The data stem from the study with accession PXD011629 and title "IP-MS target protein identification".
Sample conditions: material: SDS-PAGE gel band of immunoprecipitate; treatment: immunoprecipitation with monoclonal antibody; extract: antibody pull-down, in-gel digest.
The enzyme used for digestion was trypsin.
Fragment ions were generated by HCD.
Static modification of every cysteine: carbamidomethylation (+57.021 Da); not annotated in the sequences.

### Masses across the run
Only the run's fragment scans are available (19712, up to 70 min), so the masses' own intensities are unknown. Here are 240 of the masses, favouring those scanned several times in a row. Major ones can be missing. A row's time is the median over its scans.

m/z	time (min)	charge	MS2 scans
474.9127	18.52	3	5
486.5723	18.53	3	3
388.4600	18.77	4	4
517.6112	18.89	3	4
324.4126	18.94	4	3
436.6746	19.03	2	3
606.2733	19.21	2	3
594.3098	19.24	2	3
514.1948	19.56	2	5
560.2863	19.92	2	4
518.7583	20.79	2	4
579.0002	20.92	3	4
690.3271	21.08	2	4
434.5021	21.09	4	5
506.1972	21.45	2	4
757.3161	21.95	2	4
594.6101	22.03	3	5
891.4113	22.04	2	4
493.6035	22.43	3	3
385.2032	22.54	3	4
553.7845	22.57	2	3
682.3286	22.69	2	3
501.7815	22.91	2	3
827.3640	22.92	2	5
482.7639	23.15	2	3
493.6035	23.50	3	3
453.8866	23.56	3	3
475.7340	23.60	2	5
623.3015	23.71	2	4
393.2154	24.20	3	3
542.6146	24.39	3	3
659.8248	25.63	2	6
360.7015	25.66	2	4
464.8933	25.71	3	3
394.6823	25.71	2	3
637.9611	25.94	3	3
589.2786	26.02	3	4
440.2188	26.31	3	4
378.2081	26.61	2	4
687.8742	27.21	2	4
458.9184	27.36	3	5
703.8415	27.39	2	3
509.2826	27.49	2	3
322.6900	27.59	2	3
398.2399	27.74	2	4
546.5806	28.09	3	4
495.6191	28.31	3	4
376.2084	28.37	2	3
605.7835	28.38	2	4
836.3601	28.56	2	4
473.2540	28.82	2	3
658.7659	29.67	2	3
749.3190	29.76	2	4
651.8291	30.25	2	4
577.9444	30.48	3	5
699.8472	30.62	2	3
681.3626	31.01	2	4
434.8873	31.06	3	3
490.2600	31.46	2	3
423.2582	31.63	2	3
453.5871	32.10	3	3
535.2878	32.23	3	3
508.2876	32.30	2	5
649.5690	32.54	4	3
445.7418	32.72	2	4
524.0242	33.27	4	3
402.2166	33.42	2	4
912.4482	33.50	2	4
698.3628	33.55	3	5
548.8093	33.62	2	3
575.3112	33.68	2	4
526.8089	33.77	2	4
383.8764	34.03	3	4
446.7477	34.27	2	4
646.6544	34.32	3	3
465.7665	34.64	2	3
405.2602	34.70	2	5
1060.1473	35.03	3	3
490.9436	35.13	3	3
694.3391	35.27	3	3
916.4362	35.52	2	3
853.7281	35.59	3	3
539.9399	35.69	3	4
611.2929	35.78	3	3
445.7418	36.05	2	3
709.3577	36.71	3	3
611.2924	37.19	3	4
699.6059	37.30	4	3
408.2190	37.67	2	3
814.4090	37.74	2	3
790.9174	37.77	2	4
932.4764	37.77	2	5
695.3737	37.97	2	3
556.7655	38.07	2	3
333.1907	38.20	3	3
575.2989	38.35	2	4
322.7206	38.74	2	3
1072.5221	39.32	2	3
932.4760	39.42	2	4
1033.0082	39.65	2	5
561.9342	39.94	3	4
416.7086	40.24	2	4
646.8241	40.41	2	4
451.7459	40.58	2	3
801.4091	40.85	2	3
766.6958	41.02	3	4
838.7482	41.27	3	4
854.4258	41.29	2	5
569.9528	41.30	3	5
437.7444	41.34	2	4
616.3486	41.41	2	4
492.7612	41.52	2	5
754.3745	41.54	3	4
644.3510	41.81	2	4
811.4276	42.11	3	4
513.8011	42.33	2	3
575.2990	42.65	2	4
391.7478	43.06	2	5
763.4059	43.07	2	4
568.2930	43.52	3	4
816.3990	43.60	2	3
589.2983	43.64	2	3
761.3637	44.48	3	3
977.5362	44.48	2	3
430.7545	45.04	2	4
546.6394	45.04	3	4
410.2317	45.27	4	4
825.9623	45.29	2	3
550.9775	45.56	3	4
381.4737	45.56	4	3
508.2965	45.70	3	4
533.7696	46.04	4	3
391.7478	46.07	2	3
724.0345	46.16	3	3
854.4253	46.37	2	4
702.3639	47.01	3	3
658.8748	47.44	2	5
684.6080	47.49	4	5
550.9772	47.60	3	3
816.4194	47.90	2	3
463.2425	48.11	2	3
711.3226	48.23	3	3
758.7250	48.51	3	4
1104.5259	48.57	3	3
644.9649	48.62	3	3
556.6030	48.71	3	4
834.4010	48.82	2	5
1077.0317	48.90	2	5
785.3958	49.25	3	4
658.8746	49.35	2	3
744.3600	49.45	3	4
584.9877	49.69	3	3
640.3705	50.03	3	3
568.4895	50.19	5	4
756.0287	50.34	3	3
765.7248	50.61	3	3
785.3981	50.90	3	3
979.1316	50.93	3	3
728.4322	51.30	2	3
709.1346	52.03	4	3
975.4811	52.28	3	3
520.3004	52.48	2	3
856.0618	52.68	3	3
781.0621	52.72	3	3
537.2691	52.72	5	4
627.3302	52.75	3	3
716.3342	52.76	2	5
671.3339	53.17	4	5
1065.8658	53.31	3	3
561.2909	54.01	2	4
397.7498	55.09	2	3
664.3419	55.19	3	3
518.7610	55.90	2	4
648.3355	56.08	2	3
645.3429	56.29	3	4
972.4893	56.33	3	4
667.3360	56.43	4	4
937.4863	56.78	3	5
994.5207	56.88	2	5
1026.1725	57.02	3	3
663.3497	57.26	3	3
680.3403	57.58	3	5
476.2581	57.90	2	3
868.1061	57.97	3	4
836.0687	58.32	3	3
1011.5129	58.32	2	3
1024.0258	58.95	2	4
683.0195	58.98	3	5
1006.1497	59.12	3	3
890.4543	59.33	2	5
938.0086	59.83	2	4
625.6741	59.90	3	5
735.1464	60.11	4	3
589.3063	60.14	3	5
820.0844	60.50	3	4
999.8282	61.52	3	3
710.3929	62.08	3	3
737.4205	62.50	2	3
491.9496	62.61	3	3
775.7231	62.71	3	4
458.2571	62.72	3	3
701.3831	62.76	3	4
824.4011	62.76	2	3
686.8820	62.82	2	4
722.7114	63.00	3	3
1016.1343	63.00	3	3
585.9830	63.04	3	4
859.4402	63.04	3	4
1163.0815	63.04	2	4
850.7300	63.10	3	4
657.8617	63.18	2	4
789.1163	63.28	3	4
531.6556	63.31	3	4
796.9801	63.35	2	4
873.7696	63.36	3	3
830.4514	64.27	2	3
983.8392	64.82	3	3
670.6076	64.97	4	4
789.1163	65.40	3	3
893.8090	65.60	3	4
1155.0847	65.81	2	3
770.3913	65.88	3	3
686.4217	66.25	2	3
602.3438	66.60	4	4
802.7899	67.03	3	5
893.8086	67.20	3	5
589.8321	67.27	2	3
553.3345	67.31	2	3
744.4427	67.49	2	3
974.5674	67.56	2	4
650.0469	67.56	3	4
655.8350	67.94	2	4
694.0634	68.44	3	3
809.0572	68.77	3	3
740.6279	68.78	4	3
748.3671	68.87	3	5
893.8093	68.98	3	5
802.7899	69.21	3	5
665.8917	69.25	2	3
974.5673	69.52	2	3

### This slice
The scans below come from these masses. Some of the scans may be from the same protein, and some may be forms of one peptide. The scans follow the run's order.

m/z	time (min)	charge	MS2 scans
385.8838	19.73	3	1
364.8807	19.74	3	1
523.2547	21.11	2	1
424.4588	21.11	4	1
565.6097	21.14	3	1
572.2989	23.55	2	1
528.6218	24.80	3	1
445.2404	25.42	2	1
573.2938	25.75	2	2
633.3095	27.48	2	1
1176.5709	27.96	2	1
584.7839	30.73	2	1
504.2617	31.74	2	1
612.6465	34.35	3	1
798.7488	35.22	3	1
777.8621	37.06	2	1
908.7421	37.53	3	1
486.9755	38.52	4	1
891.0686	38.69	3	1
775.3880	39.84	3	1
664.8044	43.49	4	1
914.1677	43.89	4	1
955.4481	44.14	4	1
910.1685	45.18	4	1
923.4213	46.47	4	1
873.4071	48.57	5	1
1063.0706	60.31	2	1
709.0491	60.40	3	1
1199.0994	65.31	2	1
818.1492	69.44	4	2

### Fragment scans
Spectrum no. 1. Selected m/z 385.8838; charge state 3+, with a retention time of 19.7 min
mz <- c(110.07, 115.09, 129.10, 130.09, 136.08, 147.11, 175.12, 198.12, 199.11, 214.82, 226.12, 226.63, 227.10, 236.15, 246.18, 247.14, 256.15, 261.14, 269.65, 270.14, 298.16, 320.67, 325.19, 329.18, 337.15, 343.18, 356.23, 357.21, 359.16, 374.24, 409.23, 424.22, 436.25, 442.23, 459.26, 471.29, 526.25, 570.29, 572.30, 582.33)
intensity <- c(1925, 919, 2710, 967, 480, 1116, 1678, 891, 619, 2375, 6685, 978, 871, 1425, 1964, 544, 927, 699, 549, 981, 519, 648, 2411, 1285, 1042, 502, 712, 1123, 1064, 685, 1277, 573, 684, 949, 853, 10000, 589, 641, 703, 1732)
Best match: KKDSPEPQVK
Reliability: 0.99
Peak labels: {"y1": 147.11, "y2": 246.18, "y3": 374.24, "y4": 471.29, "y4^2+": 236.15, "b2^2+": 129.10, "b4": 459.26, "b6^2+": 343.18, "y1-NH3": 130.09, "y3-H2O": 356.23, "y3-NH3": 357.21, "y5-H2O": 582.33, "b4-NH3": 442.23, "b5-H2O^2+": 269.65, "b5-NH3^2+": 270.14, "int PQ-CO": 198.12, "int PE-CO": 199.11, "int PQ": 226.12, "int PE": 227.10, "int PQV": 325.19}

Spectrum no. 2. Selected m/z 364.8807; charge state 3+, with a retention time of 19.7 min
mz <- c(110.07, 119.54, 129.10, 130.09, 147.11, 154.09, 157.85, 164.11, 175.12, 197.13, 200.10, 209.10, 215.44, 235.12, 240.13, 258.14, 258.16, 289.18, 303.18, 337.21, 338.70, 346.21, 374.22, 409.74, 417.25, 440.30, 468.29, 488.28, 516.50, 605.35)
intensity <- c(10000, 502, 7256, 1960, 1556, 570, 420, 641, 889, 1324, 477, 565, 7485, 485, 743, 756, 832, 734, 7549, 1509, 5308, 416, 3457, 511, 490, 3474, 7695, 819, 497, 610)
Best match: RTPLHAAAQK
Reliability: 0.99
Peak labels: {"y1": 147.11, "y3": 346.21, "y4": 417.25, "y5": 488.28, "b2": 258.16, "b4": 468.29, "b5": 605.35, "b5^2+": 303.18, "b6^2+": 338.70, "b7^2+": 374.22, "b8^2+": 409.74, "y1-H2O": 129.10, "y1-NH3": 130.09, "y2-NH3": 258.14, "a4": 440.30, "int AQ": 200.10, "int HA": 209.10, "H immonium": 110.07}

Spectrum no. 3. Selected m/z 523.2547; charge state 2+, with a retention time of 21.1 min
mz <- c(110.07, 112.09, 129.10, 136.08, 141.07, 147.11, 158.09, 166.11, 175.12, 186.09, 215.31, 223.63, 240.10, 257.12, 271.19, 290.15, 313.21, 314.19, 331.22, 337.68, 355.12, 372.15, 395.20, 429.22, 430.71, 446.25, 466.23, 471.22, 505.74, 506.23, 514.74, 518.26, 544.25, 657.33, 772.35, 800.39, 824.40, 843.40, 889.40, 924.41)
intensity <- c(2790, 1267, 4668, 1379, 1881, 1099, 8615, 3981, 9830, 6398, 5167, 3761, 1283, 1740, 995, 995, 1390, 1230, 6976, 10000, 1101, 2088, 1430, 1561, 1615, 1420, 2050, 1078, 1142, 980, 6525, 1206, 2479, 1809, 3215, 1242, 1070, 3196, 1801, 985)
Best match: NAADLDDRR
Reliability: 0.99
Peak labels: {"y1": 175.12, "y2": 331.22, "y3": 446.25, "y5^2+": 337.68, "y6^2+": 395.20, "y7^2+": 430.71, "y8^2+": 466.23, "b2": 186.09, "b3": 257.12, "b4": 372.15, "y2-H2O": 313.21, "y2-NH3": 314.19, "y3-NH3": 429.22, "y4-NH3": 544.25, "y5-NH3": 657.33, "y6-NH3": 772.35, "y7-NH3": 843.40, "b3-NH3": 240.10, "b4-NH3": 355.12, "a2": 158.09, "precursor-NH3^2+": 514.74, "R-NH3 immonium": 112.09}

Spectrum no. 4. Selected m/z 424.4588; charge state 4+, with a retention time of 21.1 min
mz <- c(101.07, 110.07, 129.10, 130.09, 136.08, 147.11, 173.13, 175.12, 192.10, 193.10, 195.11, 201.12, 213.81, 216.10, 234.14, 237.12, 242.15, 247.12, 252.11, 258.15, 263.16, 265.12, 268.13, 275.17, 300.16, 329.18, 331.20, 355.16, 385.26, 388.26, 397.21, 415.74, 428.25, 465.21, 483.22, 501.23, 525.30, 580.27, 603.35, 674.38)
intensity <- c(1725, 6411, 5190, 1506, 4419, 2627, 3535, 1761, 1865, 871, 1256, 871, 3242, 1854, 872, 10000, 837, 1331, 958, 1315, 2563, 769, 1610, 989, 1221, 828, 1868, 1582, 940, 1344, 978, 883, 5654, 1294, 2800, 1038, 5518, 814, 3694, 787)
Best match: TYTVNHETSHPPPSK
Reliability: 0.90
Peak labels: {"y1": 147.11, "y2": 234.14, "y3": 331.20, "y4": 428.25, "y5": 525.30, "y5^2+": 263.16, "b2": 265.12, "y1-H2O": 129.10, "y1-NH3": 130.09, "a2": 237.12, "int TV-CO": 173.13, "int PP": 195.11, "int TV": 201.12, "int NH": 252.11, "H immonium": 110.07, "Y immonium": 136.08}

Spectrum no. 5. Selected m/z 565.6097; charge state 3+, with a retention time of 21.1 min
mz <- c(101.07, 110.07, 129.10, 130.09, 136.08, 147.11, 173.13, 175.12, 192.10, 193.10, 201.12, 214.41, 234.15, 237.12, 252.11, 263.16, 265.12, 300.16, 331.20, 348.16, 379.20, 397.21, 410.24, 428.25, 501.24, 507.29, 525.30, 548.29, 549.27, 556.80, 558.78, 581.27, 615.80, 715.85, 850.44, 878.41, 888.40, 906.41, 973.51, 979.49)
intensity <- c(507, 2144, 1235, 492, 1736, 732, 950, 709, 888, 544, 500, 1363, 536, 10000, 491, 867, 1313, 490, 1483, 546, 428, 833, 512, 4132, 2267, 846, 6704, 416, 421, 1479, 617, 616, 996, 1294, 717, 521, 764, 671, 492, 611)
Same neutral mass as scan 4, in a different charge state and at about the same time. Recurring here: scan 4's b2, y1, y2, y3, y4, y5 and y5^2+.
Best match: TYTVNHETSHPPPSK
Reliability: 0.99
Peak labels: {"y1": 147.11, "y2": 234.15, "y3": 331.20, "y4": 428.25, "y5": 525.30, "y5^2+": 263.16, "y8": 850.44, "y9": 979.49, "y10^2+": 558.78, "y11^2+": 615.80, "y13^2+": 715.85, "b2": 265.12, "y1-H2O": 129.10, "y1-NH3": 130.09, "y4-H2O": 410.24, "y5-H2O": 507.29, "b3-H2O": 348.16, "a2": 237.12, "int TV-CO": 173.13, "int TV": 201.12, "int NH": 252.11, "int PPPS": 379.20, "H immonium": 110.07, "Y immonium": 136.08}

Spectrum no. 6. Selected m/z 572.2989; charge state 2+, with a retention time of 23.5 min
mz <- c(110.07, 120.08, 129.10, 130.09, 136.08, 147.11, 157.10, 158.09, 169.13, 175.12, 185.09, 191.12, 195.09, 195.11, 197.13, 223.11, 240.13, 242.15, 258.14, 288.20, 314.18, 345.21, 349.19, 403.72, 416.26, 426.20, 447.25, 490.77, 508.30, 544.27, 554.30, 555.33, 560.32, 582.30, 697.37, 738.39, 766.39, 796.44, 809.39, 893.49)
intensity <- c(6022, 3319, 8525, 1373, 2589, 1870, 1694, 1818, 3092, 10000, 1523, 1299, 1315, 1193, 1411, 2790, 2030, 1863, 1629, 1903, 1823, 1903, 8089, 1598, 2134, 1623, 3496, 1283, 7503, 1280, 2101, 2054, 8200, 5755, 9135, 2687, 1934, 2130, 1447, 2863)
Best match: YSPVHGSQLR
Reliability: 0.99
Peak labels: {"y1": 175.12, "y2": 288.20, "y3": 416.26, "y5": 560.32, "y6": 697.37, "y6^2+": 349.19, "y7": 796.44, "y8": 893.49, "y8^2+": 447.25, "y9^2+": 490.77, "y1-NH3": 158.09, "a2": 223.11, "int SP-CO": 157.10, "int PV-CO": 169.13, "int SP": 185.09, "int HG": 195.09, "int PV": 197.13, "int QL": 242.15, "H immonium": 110.07, "Y immonium": 136.08}

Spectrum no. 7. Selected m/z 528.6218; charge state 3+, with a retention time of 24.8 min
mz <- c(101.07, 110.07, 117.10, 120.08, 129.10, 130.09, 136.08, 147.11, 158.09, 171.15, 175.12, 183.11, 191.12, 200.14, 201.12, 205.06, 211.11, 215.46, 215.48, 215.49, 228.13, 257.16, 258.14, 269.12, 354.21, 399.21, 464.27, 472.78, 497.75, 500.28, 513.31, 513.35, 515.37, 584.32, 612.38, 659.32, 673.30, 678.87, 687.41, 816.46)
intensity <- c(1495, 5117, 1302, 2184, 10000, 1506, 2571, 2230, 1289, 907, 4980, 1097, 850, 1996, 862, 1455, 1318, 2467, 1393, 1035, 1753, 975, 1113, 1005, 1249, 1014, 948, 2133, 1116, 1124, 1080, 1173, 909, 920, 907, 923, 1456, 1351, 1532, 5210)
Best match: VQNLQVERENVQK
Reliability: 0.60
Peak labels: {"y1": 147.11, "y11^2+": 678.87, "b2": 228.13, "y1-H2O": 129.10, "y1-NH3": 130.09, "y2-H2O": 257.16, "y2-NH3": 258.14, "b2-NH3": 211.11, "a2": 200.14, "Q immonium": 101.07}

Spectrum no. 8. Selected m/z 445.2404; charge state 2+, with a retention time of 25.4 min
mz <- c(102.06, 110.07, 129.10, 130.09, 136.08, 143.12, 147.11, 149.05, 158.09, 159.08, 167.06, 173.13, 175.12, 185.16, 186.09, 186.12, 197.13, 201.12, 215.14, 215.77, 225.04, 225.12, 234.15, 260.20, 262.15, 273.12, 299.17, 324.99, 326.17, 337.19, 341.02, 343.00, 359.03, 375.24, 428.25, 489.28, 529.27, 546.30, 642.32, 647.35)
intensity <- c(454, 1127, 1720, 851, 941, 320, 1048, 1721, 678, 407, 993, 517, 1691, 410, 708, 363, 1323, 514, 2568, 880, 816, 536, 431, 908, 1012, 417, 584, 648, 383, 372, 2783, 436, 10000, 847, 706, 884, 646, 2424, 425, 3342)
Best match: ELTGNLSR
Reliability: 0.99
Peak labels: {"y1": 175.12, "y2": 262.15, "y3": 375.24, "y4": 489.28, "y5": 546.30, "y6": 647.35, "y1-NH3": 158.09, "y5-NH3": 529.27, "b2-H2O": 225.12, "b3-H2O": 326.17, "a1": 102.06, "a2": 215.14, "int TGN": 273.12}

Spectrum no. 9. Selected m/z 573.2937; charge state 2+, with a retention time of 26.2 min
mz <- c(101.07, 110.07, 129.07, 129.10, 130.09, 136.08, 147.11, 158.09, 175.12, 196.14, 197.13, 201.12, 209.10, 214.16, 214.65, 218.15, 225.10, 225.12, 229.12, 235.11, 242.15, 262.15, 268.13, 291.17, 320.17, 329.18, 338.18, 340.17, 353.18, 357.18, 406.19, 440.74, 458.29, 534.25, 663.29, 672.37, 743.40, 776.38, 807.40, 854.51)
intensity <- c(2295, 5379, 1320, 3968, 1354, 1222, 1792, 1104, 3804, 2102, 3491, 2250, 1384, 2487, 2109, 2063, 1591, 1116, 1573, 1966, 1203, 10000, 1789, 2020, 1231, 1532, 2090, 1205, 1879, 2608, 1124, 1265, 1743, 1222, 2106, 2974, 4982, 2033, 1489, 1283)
Best match: QIQLEQDSGK
Reliability: 0.99
Peak labels: {"y1": 147.11, "y3": 291.17, "y4": 406.19, "y5": 534.25, "y6": 663.29, "y7": 776.38, "b2": 242.15, "y1-H2O": 129.10, "y1-NH3": 130.09, "b2-NH3": 225.12, "b3-NH3": 353.18, "a1": 101.07, "a2": 214.16}

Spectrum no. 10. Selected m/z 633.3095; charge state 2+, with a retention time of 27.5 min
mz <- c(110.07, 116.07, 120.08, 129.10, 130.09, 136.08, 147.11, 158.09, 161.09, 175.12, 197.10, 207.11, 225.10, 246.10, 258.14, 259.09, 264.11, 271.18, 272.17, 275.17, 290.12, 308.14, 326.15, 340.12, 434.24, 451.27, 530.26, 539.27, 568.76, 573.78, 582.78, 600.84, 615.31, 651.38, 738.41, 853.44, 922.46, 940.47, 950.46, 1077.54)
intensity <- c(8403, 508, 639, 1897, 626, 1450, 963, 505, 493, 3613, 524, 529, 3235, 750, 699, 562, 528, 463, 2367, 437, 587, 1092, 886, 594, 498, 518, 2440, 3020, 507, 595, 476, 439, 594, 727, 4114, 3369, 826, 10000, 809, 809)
Best match: TSHSDSSIYLR
Reliability: 0.99
Peak labels: {"y1": 175.12, "y3": 451.27, "y5": 651.38, "y6": 738.41, "y7": 853.44, "y8": 940.47, "y9": 1077.54, "y9^2+": 539.27, "y10^2+": 582.78, "b3": 326.15, "y1-NH3": 158.09, "y2-NH3": 271.18, "y3-NH3": 434.24, "y8-H2O": 922.46, "y9-H2O^2+": 530.26, "y10-H2O^2+": 573.78, "b3-H2O": 308.14, "a2": 161.09, "int SH-CO": 197.10, "int SH": 225.10, "int HSD": 340.12, "H immonium": 110.07, "Y immonium": 136.08}

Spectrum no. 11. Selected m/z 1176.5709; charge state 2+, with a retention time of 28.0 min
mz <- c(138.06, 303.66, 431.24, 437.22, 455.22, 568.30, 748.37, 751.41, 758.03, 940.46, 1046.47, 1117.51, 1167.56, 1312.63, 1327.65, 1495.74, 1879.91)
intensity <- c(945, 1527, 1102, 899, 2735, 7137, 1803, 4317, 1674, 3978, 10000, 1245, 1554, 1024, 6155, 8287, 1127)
Best match: GGVGTTPASEPAPLAPHEDHQQR
Reliability: 0.90
Peak labels: {"y3": 431.24, "y4": 568.30, "y8": 1046.47, "y9": 1117.51, "y11": 1327.65, "y13": 1495.74, "y13^2+": 748.37, "y17": 1879.91, "y17^2+": 940.46, "b6-H2O": 455.22, "precursor-H2O^2+": 1167.56}

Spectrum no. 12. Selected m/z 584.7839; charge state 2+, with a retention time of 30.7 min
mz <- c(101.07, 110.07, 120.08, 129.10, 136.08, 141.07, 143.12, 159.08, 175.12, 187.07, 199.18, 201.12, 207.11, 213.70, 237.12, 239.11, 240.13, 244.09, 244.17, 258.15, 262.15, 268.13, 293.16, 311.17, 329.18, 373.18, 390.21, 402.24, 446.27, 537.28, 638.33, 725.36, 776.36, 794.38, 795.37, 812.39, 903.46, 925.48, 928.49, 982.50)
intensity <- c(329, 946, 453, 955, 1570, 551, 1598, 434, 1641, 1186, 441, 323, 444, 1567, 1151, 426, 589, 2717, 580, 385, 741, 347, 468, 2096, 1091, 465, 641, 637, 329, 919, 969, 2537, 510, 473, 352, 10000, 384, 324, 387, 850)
Best match: ADGISSTFSQR
Reliability: 0.99
Peak labels: {"y1": 175.12, "y3": 390.21, "y4": 537.28, "y5": 638.33, "y6": 725.36, "y7": 812.39, "y8": 925.48, "y9": 982.50, "b2": 187.07, "b3": 244.09, "y3-NH3": 373.18, "y7-H2O": 794.38, "y7-NH3": 795.37, "a2": 159.08, "int IS": 201.12, "int GIS-H2O": 240.13, "int GIS": 258.15, "Q immonium": 101.07, "F immonium": 120.08}

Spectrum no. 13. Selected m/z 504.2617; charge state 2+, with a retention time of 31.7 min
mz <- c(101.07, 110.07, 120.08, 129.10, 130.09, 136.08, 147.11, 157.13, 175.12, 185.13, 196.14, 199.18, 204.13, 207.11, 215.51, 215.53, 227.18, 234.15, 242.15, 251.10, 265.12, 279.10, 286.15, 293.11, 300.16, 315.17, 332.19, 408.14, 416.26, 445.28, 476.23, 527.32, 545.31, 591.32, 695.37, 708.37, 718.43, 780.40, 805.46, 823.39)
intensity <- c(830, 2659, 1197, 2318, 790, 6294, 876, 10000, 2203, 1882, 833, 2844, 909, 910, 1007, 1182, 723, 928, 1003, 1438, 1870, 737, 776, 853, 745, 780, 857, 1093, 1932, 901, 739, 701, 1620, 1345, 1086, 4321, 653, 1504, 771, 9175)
Best match: AIDYEIQR
Reliability: 0.99
Peak labels: {"y1": 175.12, "y3": 416.26, "y4": 545.31, "y5": 708.37, "y6": 823.39, "b2": 185.13, "b3": 300.16, "y2-NH3": 286.15, "a2": 157.13, "int IQ": 242.15, "int DY-CO": 251.10, "int YE-CO": 265.12, "int DY": 279.10, "int YE": 293.11, "int DYE": 408.14, "Q immonium": 101.07, "Y immonium": 136.08}

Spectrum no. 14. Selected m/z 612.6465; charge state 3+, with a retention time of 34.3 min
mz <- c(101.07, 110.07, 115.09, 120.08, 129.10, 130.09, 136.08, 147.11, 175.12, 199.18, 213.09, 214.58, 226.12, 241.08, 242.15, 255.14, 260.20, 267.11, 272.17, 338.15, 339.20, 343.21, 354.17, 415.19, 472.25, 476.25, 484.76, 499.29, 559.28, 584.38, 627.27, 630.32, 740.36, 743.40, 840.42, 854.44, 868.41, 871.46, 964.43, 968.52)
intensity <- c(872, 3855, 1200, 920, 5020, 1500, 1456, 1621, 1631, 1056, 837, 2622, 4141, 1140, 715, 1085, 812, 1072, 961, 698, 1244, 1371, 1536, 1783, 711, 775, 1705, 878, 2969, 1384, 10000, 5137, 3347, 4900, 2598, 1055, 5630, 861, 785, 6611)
Best match: REEPDLQPQLASEAPR
Reliability: 0.99
Peak labels: {"y1": 175.12, "y2": 272.17, "y3": 343.21, "y4": 472.25, "y5": 559.28, "y6": 630.32, "y7": 743.40, "y8": 871.46, "y9": 968.52, "y9^2+": 484.76, "y15^2+": 840.42, "b3": 415.19, "b5": 627.27, "b6": 740.36, "b7": 868.41, "y2-NH3": 255.14, "y8-NH3": 854.44, "y9-NH3^2+": 476.25, "int PD": 213.09, "int QP": 226.12, "int LQ": 242.15, "int LQP": 339.20, "Q immonium": 101.07}

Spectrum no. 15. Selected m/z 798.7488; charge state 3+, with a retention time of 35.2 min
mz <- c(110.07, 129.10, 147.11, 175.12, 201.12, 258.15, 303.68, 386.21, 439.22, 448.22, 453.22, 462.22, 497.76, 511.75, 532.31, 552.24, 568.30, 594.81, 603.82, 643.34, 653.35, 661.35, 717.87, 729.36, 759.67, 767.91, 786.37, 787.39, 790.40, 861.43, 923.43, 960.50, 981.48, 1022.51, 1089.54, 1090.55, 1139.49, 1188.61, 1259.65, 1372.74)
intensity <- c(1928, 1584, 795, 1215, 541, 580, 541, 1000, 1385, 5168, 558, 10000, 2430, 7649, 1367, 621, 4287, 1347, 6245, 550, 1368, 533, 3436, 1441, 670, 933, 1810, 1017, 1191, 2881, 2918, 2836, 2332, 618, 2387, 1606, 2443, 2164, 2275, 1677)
Best match: ESLRQDGHVLAVEVAEEKEQK
Reliability: 0.99
Peak labels: {"y1": 147.11, "y4": 532.31, "y5": 661.35, "y6": 790.40, "y7": 861.43, "y8": 960.50, "y9": 1089.54, "y10": 1188.61, "y10^2+": 594.81, "y11": 1259.65, "y12": 1372.74, "b6": 729.36, "b7": 786.37, "b8": 923.43, "b8^2+": 462.22, "b9": 1022.51, "b9^2+": 511.75, "b10^2+": 568.30, "b11^2+": 603.82, "b12^2+": 653.35, "b13^2+": 717.87, "y1-H2O": 129.10, "y2-NH3": 258.15, "y3-H2O": 386.21, "y5-H2O": 643.34, "b8-H2O^2+": 453.22, "int SL": 201.12, "H immonium": 110.07}

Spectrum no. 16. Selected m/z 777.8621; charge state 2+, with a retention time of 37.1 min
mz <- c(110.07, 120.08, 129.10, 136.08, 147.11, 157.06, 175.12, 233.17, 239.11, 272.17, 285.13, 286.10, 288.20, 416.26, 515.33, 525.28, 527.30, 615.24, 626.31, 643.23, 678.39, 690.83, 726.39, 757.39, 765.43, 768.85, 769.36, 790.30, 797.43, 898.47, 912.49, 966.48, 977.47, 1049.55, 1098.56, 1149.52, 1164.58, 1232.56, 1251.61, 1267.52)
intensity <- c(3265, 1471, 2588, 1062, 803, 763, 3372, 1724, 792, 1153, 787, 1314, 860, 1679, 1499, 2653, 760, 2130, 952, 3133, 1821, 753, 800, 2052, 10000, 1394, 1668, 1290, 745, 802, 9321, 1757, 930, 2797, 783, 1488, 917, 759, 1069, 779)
Best match: SSESDHFSYVQLR
Reliability: 0.99
Peak labels: {"y1": 175.12, "y2": 288.20, "y3": 416.26, "y4": 515.33, "y5": 678.39, "y6": 765.43, "y7": 912.49, "y8": 1049.55, "y8^2+": 525.28, "y9": 1164.58, "y10": 1251.61, "y10^2+": 626.31, "y11^2+": 690.83, "b6": 643.23, "b7": 790.30, "b11": 1267.52, "b2-H2O": 157.06, "b3-H2O": 286.10, "a6": 615.24, "precursor-H2O^2+": 768.85, "int HF": 285.13, "H immonium": 110.07, "F immonium": 120.08, "Y immonium": 136.08, "precursor-H2O^2+ iso1": 769.36}

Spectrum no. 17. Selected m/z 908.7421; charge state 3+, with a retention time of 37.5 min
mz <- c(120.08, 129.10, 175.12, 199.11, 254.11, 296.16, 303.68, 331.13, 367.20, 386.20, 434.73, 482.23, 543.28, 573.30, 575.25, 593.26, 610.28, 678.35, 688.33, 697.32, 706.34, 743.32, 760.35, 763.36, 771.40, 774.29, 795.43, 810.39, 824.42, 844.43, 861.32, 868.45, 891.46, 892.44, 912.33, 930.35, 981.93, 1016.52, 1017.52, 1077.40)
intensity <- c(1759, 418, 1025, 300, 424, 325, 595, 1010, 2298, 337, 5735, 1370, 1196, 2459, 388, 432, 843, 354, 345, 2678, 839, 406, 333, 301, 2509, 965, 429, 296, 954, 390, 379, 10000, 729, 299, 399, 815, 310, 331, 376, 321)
Best match: NSPSSSLSPGSGGTDSDSSFPPTPTAER with an M+2 precursor
Reliability: 0.60
Peak labels: {"y1": 175.12, "y5": 573.30, "y7": 771.40, "y7^2+": 386.20, "y8": 868.45, "y8^2+": 434.73, "y20^2+": 981.93, "b8": 760.35, "b8-NH3": 743.32, "int PT": 199.11, "int PPT": 296.16, "int GGTD": 331.13, "F immonium": 120.08}

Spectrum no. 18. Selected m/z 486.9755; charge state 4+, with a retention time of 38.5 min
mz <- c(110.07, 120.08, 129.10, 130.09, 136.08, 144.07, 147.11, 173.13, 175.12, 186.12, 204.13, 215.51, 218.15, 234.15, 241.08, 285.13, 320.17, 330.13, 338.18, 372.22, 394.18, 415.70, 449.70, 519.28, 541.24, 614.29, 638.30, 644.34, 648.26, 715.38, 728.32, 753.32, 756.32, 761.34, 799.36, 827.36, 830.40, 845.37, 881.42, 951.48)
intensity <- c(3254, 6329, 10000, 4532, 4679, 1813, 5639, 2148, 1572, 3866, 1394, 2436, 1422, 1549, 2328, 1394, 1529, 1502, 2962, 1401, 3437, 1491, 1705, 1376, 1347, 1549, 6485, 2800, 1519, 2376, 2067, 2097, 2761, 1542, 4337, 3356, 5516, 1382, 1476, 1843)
Best match: TVHFEADTYKDPFCSK
Reliability: 0.99
Peak labels: {"y1": 147.11, "y2": 234.15, "y3": 394.18, "y4": 541.24, "y5": 638.30, "y6": 753.32, "y7": 881.42, "b3": 338.18, "b5": 614.29, "y1-H2O": 129.10, "y1-NH3": 130.09, "b3-H2O": 320.17, "a2": 173.13, "int HF": 285.13, "H immonium": 110.07, "F immonium": 120.08, "Y immonium": 136.08}

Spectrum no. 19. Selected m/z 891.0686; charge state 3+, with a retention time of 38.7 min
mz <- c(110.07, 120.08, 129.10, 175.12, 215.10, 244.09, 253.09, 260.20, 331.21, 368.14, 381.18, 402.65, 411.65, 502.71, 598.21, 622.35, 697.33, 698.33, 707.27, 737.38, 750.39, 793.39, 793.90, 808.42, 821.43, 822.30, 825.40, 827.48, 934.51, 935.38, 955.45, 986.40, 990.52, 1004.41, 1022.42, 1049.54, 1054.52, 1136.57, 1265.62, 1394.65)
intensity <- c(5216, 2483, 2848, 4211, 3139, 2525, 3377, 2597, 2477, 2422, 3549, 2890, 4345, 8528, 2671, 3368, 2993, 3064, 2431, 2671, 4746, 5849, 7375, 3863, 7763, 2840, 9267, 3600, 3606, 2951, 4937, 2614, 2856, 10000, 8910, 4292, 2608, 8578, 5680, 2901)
Best match: HDEESHSLSPPGENTVM(+15.99)ADSFQIK
Reliability: 0.99
Peak labels: {"y2": 260.20, "y5": 622.35, "y6": 737.38, "y7": 808.42, "y8": 955.45, "y9": 1054.52, "y15^2+": 825.40, "b2": 253.09, "b5": 598.21, "b6^2+": 368.14, "b7": 822.30, "b7^2+": 411.65, "b8": 935.38, "b9": 1022.42, "y1-H2O": 129.10, "y9-CH4SO": 990.52, "y15-CH4SO^2+": 793.39, "b7-H2O^2+": 402.65, "b9-H2O": 1004.41, "b9-H2O^2+": 502.71, "int EN": 244.09, "int PPGE": 381.18, "H immonium": 110.07, "F immonium": 120.08, "y15-CH4SO^2+ iso1": 793.90}

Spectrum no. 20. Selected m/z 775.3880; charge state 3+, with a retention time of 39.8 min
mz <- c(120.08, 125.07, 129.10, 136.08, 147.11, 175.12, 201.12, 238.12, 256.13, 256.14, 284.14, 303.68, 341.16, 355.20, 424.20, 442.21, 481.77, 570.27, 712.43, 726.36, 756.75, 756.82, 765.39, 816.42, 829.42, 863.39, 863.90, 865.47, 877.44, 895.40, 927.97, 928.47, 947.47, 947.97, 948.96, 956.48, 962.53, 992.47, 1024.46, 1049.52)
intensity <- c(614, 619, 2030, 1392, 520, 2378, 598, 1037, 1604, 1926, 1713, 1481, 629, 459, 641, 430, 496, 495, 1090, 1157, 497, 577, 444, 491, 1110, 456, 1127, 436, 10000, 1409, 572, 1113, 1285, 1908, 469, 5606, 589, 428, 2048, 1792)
Best match: GAPWGTPGASQEELRAPGSVAER with an M+1 precursor
Reliability: 0.60
Peak labels: {"y1": 175.12, "y17^2+": 877.44, "y18^2+": 927.97, "y19^2+": 956.48, "y20^2+": 1049.52, "b6": 570.27, "y19-H2O^2+": 947.47, "y19-NH3^2+": 947.97, "int GTP-H2O": 238.12, "int GTP": 256.13, "int PW-CO": 256.14, "int PW": 284.14, "int PWG": 341.16, "int PWGT": 442.21, "y18^2+ iso1": 928.47}

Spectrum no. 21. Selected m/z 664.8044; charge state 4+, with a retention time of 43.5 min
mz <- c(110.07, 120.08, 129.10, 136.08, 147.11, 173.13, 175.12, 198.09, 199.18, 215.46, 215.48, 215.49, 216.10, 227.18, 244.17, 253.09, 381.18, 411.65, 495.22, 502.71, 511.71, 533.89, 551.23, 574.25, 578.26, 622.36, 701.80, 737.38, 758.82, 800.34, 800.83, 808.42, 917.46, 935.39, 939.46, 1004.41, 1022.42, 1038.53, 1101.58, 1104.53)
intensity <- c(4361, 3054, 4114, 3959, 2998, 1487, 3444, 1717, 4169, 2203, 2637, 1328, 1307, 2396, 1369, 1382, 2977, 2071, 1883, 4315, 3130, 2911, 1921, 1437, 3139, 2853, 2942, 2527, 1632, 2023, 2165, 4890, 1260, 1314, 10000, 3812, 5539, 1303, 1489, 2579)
Best match: HDEESHSLSPPGENTVMADSFQIK with an M+1 precursor
Reliability: 0.98
Peak labels: {"y1": 147.11, "y5": 622.36, "y6": 737.38, "y7": 808.42, "y8": 939.46, "y9": 1038.53, "y17^2+": 917.46, "b2": 253.09, "b7^2+": 411.65, "b8": 935.39, "b9": 1022.42, "b9^2+": 511.71, "b13^2+": 701.80, "b14^2+": 758.82, "y1-H2O": 129.10, "b9-H2O": 1004.41, "b9-H2O^2+": 502.71, "b10-H2O^2+": 551.23, "b15-H2O^2+": 800.34, "b15-NH3^2+": 800.83, "int NT-H2O": 198.09, "int NT": 216.10, "int PPGE": 381.18, "int PPGEN": 495.22, "H immonium": 110.07, "F immonium": 120.08}

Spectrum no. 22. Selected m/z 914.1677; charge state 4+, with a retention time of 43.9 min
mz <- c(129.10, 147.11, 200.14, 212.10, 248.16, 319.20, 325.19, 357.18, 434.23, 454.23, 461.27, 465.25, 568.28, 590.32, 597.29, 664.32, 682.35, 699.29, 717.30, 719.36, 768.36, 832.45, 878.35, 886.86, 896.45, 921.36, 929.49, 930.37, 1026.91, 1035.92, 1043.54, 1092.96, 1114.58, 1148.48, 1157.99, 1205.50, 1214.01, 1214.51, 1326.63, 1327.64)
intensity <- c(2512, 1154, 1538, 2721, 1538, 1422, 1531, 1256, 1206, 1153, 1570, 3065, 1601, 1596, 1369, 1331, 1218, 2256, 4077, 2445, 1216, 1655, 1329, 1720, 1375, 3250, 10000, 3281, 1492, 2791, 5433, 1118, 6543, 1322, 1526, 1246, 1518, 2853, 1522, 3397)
Best match: ETKENDPM(+15.99)DSHQSQESPNLENIANPLEENVTK
Reliability: 0.90
Peak labels: {"y1": 147.11, "y2": 248.16, "y4": 461.27, "y5": 590.32, "y6": 719.36, "y7": 832.45, "y8": 929.49, "y8^2+": 465.25, "y9": 1043.54, "y10": 1114.58, "b6": 717.30, "b15^2+": 886.86, "b16^2+": 930.37, "b18^2+": 1035.92, "b21^2+": 1214.01, "y1-H2O": 129.10, "b6-H2O": 699.29, "b16-H2O^2+": 921.36, "b18-H2O^2+": 1026.91, "b20-NH3^2+": 1148.48, "b21-NH3^2+": 1205.50, "int PN": 212.10, "int PNL": 325.19, "int NLE": 357.18, "int PNLE": 454.23, "int PNLEN": 568.28, "int PLEENV": 682.35, "b21^2+ iso1": 1214.51}

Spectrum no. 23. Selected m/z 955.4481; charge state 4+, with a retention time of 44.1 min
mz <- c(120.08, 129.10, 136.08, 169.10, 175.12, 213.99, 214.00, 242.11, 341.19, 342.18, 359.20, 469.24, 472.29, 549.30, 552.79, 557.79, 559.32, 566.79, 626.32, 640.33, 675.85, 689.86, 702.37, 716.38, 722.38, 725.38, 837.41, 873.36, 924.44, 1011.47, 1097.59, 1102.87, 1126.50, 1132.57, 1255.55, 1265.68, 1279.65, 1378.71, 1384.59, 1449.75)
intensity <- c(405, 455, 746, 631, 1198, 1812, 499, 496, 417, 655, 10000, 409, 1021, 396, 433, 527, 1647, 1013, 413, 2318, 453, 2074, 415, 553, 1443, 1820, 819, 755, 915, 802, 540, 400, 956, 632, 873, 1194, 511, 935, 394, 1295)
Best match: KHVDHVESSLFVAPGSVQSSDDLEEDSSDYSIPSR
Reliability: 0.90
Peak labels: {"y1": 175.12, "y3": 359.20, "y4": 472.29, "y5": 559.32, "y6": 722.38, "y7": 837.41, "y8": 924.44, "y9": 1011.47, "y10": 1126.50, "y11": 1255.55, "y12": 1384.59, "b6": 716.38, "b10": 1132.57, "b10^2+": 566.79, "b11": 1279.65, "b11^2+": 640.33, "b12": 1378.71, "b12^2+": 689.86, "b13": 1449.75, "b13^2+": 725.38, "y3-H2O": 341.19, "y3-NH3": 342.18, "b10-H2O^2+": 557.79, "int AP": 169.10, "int PGS": 242.11, "int PGSVQ": 469.24, "F immonium": 120.08, "Y immonium": 136.08}

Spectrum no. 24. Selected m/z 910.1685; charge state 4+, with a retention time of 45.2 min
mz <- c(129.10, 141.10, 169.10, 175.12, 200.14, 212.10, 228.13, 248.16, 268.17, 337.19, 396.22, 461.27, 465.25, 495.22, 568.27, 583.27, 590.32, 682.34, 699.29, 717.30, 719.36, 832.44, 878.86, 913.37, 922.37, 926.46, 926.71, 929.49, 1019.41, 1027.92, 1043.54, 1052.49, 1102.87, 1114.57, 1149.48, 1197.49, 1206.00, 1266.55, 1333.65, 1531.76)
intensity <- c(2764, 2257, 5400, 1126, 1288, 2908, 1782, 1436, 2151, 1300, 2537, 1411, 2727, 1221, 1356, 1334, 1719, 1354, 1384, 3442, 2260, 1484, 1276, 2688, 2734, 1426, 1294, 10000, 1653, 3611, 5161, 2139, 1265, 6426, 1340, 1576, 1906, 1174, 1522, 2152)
Against scan 22, this peptide measures about 16.00 Da lighter. Recurring here: that scan's y4, y5, y6, y7, y8, y8^2+, y9 and y10. Moved by the same mass, divided by the ion's charge: scan 22's b15^2+ to 878.86, b16^2+ to 922.37, b18^2+ to 1027.92, b21^2+ to 1206.00.
Best match: ETKENDPMDSHQSQESPNLENIANPLEENVTK
Reliability: 0.90
Peak labels: {"y2": 248.16, "y4": 461.27, "y5": 590.32, "y6": 719.36, "y7": 832.44, "y8": 929.49, "y8^2+": 465.25, "y9": 1043.54, "y10": 1114.57, "b6": 717.30, "b15^2+": 878.86, "b16^2+": 922.37, "b18^2+": 1027.92, "b21^2+": 1206.00, "y1-H2O": 129.10, "b6-H2O": 699.29, "b16-H2O^2+": 913.37, "b18-NH3^2+": 1019.41, "b21-NH3^2+": 1197.49, "int NL-CO": 200.14, "int PN": 212.10, "int NL": 228.13, "int IANP": 396.22, "int PNLEN": 568.27, "int PLEEN": 583.27}

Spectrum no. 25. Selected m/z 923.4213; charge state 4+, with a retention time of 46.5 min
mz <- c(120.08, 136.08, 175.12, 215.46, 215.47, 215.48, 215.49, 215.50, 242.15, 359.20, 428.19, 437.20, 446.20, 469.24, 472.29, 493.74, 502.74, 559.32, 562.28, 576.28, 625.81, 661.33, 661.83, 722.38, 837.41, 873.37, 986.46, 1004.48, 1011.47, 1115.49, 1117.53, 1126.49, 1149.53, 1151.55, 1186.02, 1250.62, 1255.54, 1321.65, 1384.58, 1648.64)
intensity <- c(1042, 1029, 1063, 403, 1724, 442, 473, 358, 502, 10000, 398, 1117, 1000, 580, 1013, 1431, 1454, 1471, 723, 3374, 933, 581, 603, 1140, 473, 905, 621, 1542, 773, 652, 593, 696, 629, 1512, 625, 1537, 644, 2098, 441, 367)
Compared with scan 23, this peptide measures about 128.11 Da lighter. Shared peaks include scan 23's y4, y5, y6, y7, y9, y10, y11 and y12. Moved by the same mass, divided by the ion's charge: that scan's b10 to 1004.48 (b9 here), b10^2+ to 502.74 (b9^2+ here), b11 to 1151.55 (b10 here), b11^2+ to 576.28 (b10^2+ here), b12 to 1250.62 (b11 here).
Best match: HVDHVESSLFVAPGSVQSSDDLEEDSSDYSIPSR
Reliability: 0.90
Peak labels: {"y1": 175.12, "y3": 359.20, "y4": 472.29, "y5": 559.32, "y6": 722.38, "y7": 837.41, "y9": 1011.47, "y10": 1126.49, "y11": 1255.54, "y12": 1384.58, "b8^2+": 446.20, "b9": 1004.48, "b9^2+": 502.74, "b10": 1151.55, "b10^2+": 576.28, "b11": 1250.62, "b11^2+": 625.81, "b12": 1321.65, "b12^2+": 661.33, "b8-H2O^2+": 437.20, "b9-H2O": 986.46, "b9-H2O^2+": 493.74, "int PGSVQ": 469.24, "F immonium": 120.08, "Y immonium": 136.08, "b12^2+ iso1": 661.83}

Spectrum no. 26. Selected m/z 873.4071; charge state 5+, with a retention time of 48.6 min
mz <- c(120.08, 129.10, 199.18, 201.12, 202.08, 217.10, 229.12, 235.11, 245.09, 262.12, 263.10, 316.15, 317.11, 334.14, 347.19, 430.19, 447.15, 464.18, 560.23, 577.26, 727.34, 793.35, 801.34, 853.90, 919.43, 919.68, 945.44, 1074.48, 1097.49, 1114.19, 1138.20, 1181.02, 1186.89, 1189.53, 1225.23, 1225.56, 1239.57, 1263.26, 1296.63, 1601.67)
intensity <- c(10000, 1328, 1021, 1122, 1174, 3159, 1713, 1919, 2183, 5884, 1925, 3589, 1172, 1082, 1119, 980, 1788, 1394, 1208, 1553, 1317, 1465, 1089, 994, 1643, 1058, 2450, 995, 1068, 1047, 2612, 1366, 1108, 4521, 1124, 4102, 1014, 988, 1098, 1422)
Best match: FNSDLIDFASTSQAFNKVPSPHETKPDEDAEAFENHAEK
Reliability: 0.90
Peak labels: {"y3": 347.19, "y6": 727.34, "y8": 945.44, "y9": 1074.48, "y14": 1601.67, "y14^2+": 801.34, "y19^2+": 1097.49, "y21^2+": 1189.53, "y21^3+": 793.35, "y30^3+": 1114.19, "y32^3+": 1186.89, "y33^3+": 1225.23, "b2": 262.12, "b4": 464.18, "b5": 577.26, "y1-H2O": 129.10, "y21-NH3^2+": 1181.02, "b2-NH3": 245.09, "b4-NH3": 447.15, "b5-NH3": 560.23, "int DL-CO": 201.12, "int NS": 202.08, "int DL": 229.12, "int DF-CO": 235.11, "int DF": 263.10, "int SDL": 316.15, "int NSD": 317.11, "int DFA": 334.14, "int NSDL": 430.19, "F immonium": 120.08, "y33^3+ iso1": 1225.56}

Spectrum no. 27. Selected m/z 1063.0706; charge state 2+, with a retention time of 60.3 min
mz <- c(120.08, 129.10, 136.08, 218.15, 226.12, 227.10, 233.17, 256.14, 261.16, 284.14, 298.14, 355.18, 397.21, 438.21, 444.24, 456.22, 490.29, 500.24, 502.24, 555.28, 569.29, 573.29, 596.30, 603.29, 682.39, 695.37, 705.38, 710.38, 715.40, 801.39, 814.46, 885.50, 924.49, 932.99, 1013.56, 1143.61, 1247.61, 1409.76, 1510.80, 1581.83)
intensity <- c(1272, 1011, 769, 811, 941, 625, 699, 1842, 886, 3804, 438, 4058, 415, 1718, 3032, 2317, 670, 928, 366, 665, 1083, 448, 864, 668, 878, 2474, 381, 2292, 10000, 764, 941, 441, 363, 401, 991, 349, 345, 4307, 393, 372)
Best match: FLPWATPGLEGAAVPQTLEK
Reliability: 0.90
Peak labels: {"y4": 490.29, "y6": 715.40, "y7": 814.46, "y8": 885.50, "y10": 1013.56, "y14": 1409.76, "y14^2+": 705.38, "y15": 1510.80, "y16": 1581.83, "y18^2+": 932.99, "b2": 261.16, "y1-H2O": 129.10, "y18-NH3^2+": 924.49, "a2": 233.17, "int PWA": 355.18, "int PGLE": 397.21, "int PWAT": 456.22, "int PQTLE": 569.29, "F immonium": 120.08}

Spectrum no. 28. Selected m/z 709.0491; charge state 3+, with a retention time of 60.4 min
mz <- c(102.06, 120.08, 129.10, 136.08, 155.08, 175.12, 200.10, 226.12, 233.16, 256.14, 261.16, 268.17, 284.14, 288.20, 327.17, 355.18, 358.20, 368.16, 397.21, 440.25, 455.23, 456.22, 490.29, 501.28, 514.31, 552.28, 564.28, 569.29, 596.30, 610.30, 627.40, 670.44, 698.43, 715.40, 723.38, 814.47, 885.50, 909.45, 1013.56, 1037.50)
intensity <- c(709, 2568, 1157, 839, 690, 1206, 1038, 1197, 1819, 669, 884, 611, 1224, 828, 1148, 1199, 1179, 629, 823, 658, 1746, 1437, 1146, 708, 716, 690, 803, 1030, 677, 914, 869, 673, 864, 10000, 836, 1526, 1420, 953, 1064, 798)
The same neutral mass as scan 27, at another charge and at about the same time. Recurring here: scan 27's b2, y4, y6, y7, y8 and y10.
Best match: FLPWATPGLEGAAVPQTLEK
Reliability: 0.90
Peak labels: {"y4": 490.29, "y6": 715.40, "y6^2+": 358.20, "y7": 814.47, "y8": 885.50, "y10": 1013.56, "b2": 261.16, "y1-H2O": 129.10, "a2": 233.16, "int PG": 155.08, "int GAA": 200.10, "int PQ": 226.12, "int PW-CO": 256.14, "int PGL": 268.17, "int PW": 284.14, "int PQT": 327.17, "int PWA": 355.18, "int PGLE": 397.21, "int PQTL": 440.25, "int PWAT": 456.22, "int PQTLE": 569.29, "int PWATPG": 610.30, "E immonium": 102.06, "F immonium": 120.08}

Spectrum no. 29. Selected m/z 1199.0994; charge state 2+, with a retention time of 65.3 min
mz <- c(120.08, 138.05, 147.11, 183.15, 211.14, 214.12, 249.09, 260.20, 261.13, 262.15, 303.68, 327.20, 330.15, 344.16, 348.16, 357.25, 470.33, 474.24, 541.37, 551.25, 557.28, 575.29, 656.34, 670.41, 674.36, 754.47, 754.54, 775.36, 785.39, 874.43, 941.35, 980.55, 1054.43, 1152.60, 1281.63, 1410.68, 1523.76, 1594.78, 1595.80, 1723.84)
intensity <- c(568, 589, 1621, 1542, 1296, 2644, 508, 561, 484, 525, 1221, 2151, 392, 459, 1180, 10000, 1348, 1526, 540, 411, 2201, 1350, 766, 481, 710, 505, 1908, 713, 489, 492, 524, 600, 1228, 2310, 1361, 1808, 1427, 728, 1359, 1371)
Best match: VNLM(+15.99)TVEALEEGDYFEAIPLK
Reliability: 0.99
Peak labels: {"y1": 147.11, "y2": 260.20, "y3": 357.25, "y4": 470.33, "y5": 541.37, "y6": 670.41, "y8": 980.55, "y10": 1152.60, "y11": 1281.63, "y12": 1410.68, "y13": 1523.76, "y14": 1594.78, "y15": 1723.84, "b2": 214.12, "b3": 327.20, "b4": 474.24, "b5": 575.29, "b6": 674.36, "b8": 874.43, "b5-H2O": 557.28, "b6-H2O": 656.34, "b7-H2O": 785.39, "int IP-CO": 183.15, "int IP": 211.14, "int M(+15.99)T": 249.09, "int LM(+15.99)": 261.13, "int M(+15.99)TV-H2O": 330.15, "int M(+15.99)TV": 348.16, "F immonium": 120.08, "y14 iso1": 1595.80}

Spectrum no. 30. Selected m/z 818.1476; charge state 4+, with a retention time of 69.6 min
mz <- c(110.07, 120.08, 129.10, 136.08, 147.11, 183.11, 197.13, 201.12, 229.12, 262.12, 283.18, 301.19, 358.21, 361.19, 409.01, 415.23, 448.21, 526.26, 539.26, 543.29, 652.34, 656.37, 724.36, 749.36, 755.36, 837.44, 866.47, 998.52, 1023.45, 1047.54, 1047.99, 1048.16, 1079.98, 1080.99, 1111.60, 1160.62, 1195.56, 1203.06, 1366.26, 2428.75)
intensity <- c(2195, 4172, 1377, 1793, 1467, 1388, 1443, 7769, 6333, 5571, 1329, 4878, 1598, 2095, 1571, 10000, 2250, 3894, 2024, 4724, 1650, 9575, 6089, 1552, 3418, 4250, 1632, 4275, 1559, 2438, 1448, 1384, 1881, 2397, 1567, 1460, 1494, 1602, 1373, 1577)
Best match: LDGVSSHALSDSSTEFM(+15.99)HQIIDQVLQGGPGK
Reliability: 0.90
Peak labels: {"y1": 147.11, "y3": 301.19, "y4": 358.21, "y5": 415.23, "y6": 543.29, "y7": 656.37, "y10": 998.52, "y11": 1111.60, "y22^2+": 1195.56, "b2": 229.12, "b19^2+": 1023.45, "b20^2+": 1079.98, "y1-H2O": 129.10, "y3-H2O": 283.18, "y6-NH3": 526.26, "y9-NH3": 866.47, "b8-H2O": 749.36, "a2": 201.12, "H immonium": 110.07, "F immonium": 120.08}

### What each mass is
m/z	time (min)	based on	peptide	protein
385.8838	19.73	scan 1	KKDSPEPQVK	CLMN
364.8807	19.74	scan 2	RTPLHAAAQK	EHMT2
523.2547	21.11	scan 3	NAADLDDRR	CLMN
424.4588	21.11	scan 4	TYTVNHETSHPPPSK	CLMN
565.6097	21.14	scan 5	TYTVNHETSHPPPSK	CLMN
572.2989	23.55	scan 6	YSPVHGSQLR	ANKLE2
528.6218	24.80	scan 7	VQNLQVERENVQK (uncertain)	CLMN, if the peptide is right
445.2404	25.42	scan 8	ELTGNLSR	CLMN
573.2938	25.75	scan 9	QIQLEQDSGK	GATB
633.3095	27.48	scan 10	TSHSDSSIYLR	CLMN
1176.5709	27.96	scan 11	GGVGTTPASEPAPLAPHEDHQQR	CLMN
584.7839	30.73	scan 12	ADGISSTFSQR	ITGA4
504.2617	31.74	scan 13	AIDYEIQR	GATB
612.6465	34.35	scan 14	REEPDLQPQLASEAPR	SPEG
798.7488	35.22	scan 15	ESLRQDGHVLAVEVAEEKEQK	CLMN
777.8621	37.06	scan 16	SSESDHFSYVQLR	CLMN
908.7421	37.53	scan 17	NSPSSSLSPGSGGTDSDSSFPPTPTAER with an M+2 precursor (uncertain)	CLMN, if the peptide is right
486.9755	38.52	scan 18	TVHFEADTYKDPFCSK	CLMN
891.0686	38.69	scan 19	HDEESHSLSPPGENTVM(+15.99)ADSFQIK	CLMN
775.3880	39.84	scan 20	GAPWGTPGASQEELRAPGSVAER with an M+1 precursor (uncertain)	SPEG, if the peptide is right
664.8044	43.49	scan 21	HDEESHSLSPPGENTVMADSFQIK with an M+1 precursor	CLMN
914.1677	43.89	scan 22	ETKENDPM(+15.99)DSHQSQESPNLENIANPLEENVTK	CLMN
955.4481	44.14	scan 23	KHVDHVESSLFVAPGSVQSSDDLEEDSSDYSIPSR	CLMN
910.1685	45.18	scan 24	ETKENDPMDSHQSQESPNLENIANPLEENVTK	CLMN
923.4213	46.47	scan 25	HVDHVESSLFVAPGSVQSSDDLEEDSSDYSIPSR	CLMN
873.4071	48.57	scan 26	FNSDLIDFASTSQAFNKVPSPHETKPDEDAEAFENHAEK	CLMN
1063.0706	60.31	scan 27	FLPWATPGLEGAAVPQTLEK	SPEG
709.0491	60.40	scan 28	FLPWATPGLEGAAVPQTLEK	SPEG
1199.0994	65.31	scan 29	VNLM(+15.99)TVEALEEGDYFEAIPLK	CLMN
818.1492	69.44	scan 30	LDGVSSHALSDSSTEFM(+15.99)HQIIDQVLQGGPGK	CLMN

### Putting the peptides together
- Scans 1, 3, 4, 5, 8, 10, 11, 15, 16, 18, 19, 21, 22, 23, 24, 25, 26, 29 and 30: 16 peptides of Calmin (CLMN, Q96JQ2, Homo sapiens). These scans cover residues 142-149, 335-349, 364-394, 425-440, 455-475, 518-562, 566-604, 616-625, 803-857, 869-914 and 920-941 of its 1002 residues. Scans 7 and 17 may belong here too.
- Scans 9 and 13: 2 peptides of Glutamyl-tRNA(Gln) amidotransferase subunit B, mitochondrial (GATB, O75879, Homo sapiens). These scans cover residues 187-196 and 291-298 of its 557 residues.
- Scans 14, 27 and 28: 2 peptides of Striated muscle preferentially expressed protein kinase (SPEG, Q15772, Homo sapiens). These scans cover residues 281-296 and 640-659 of its 3267 residues. Scan 20 may belong here too.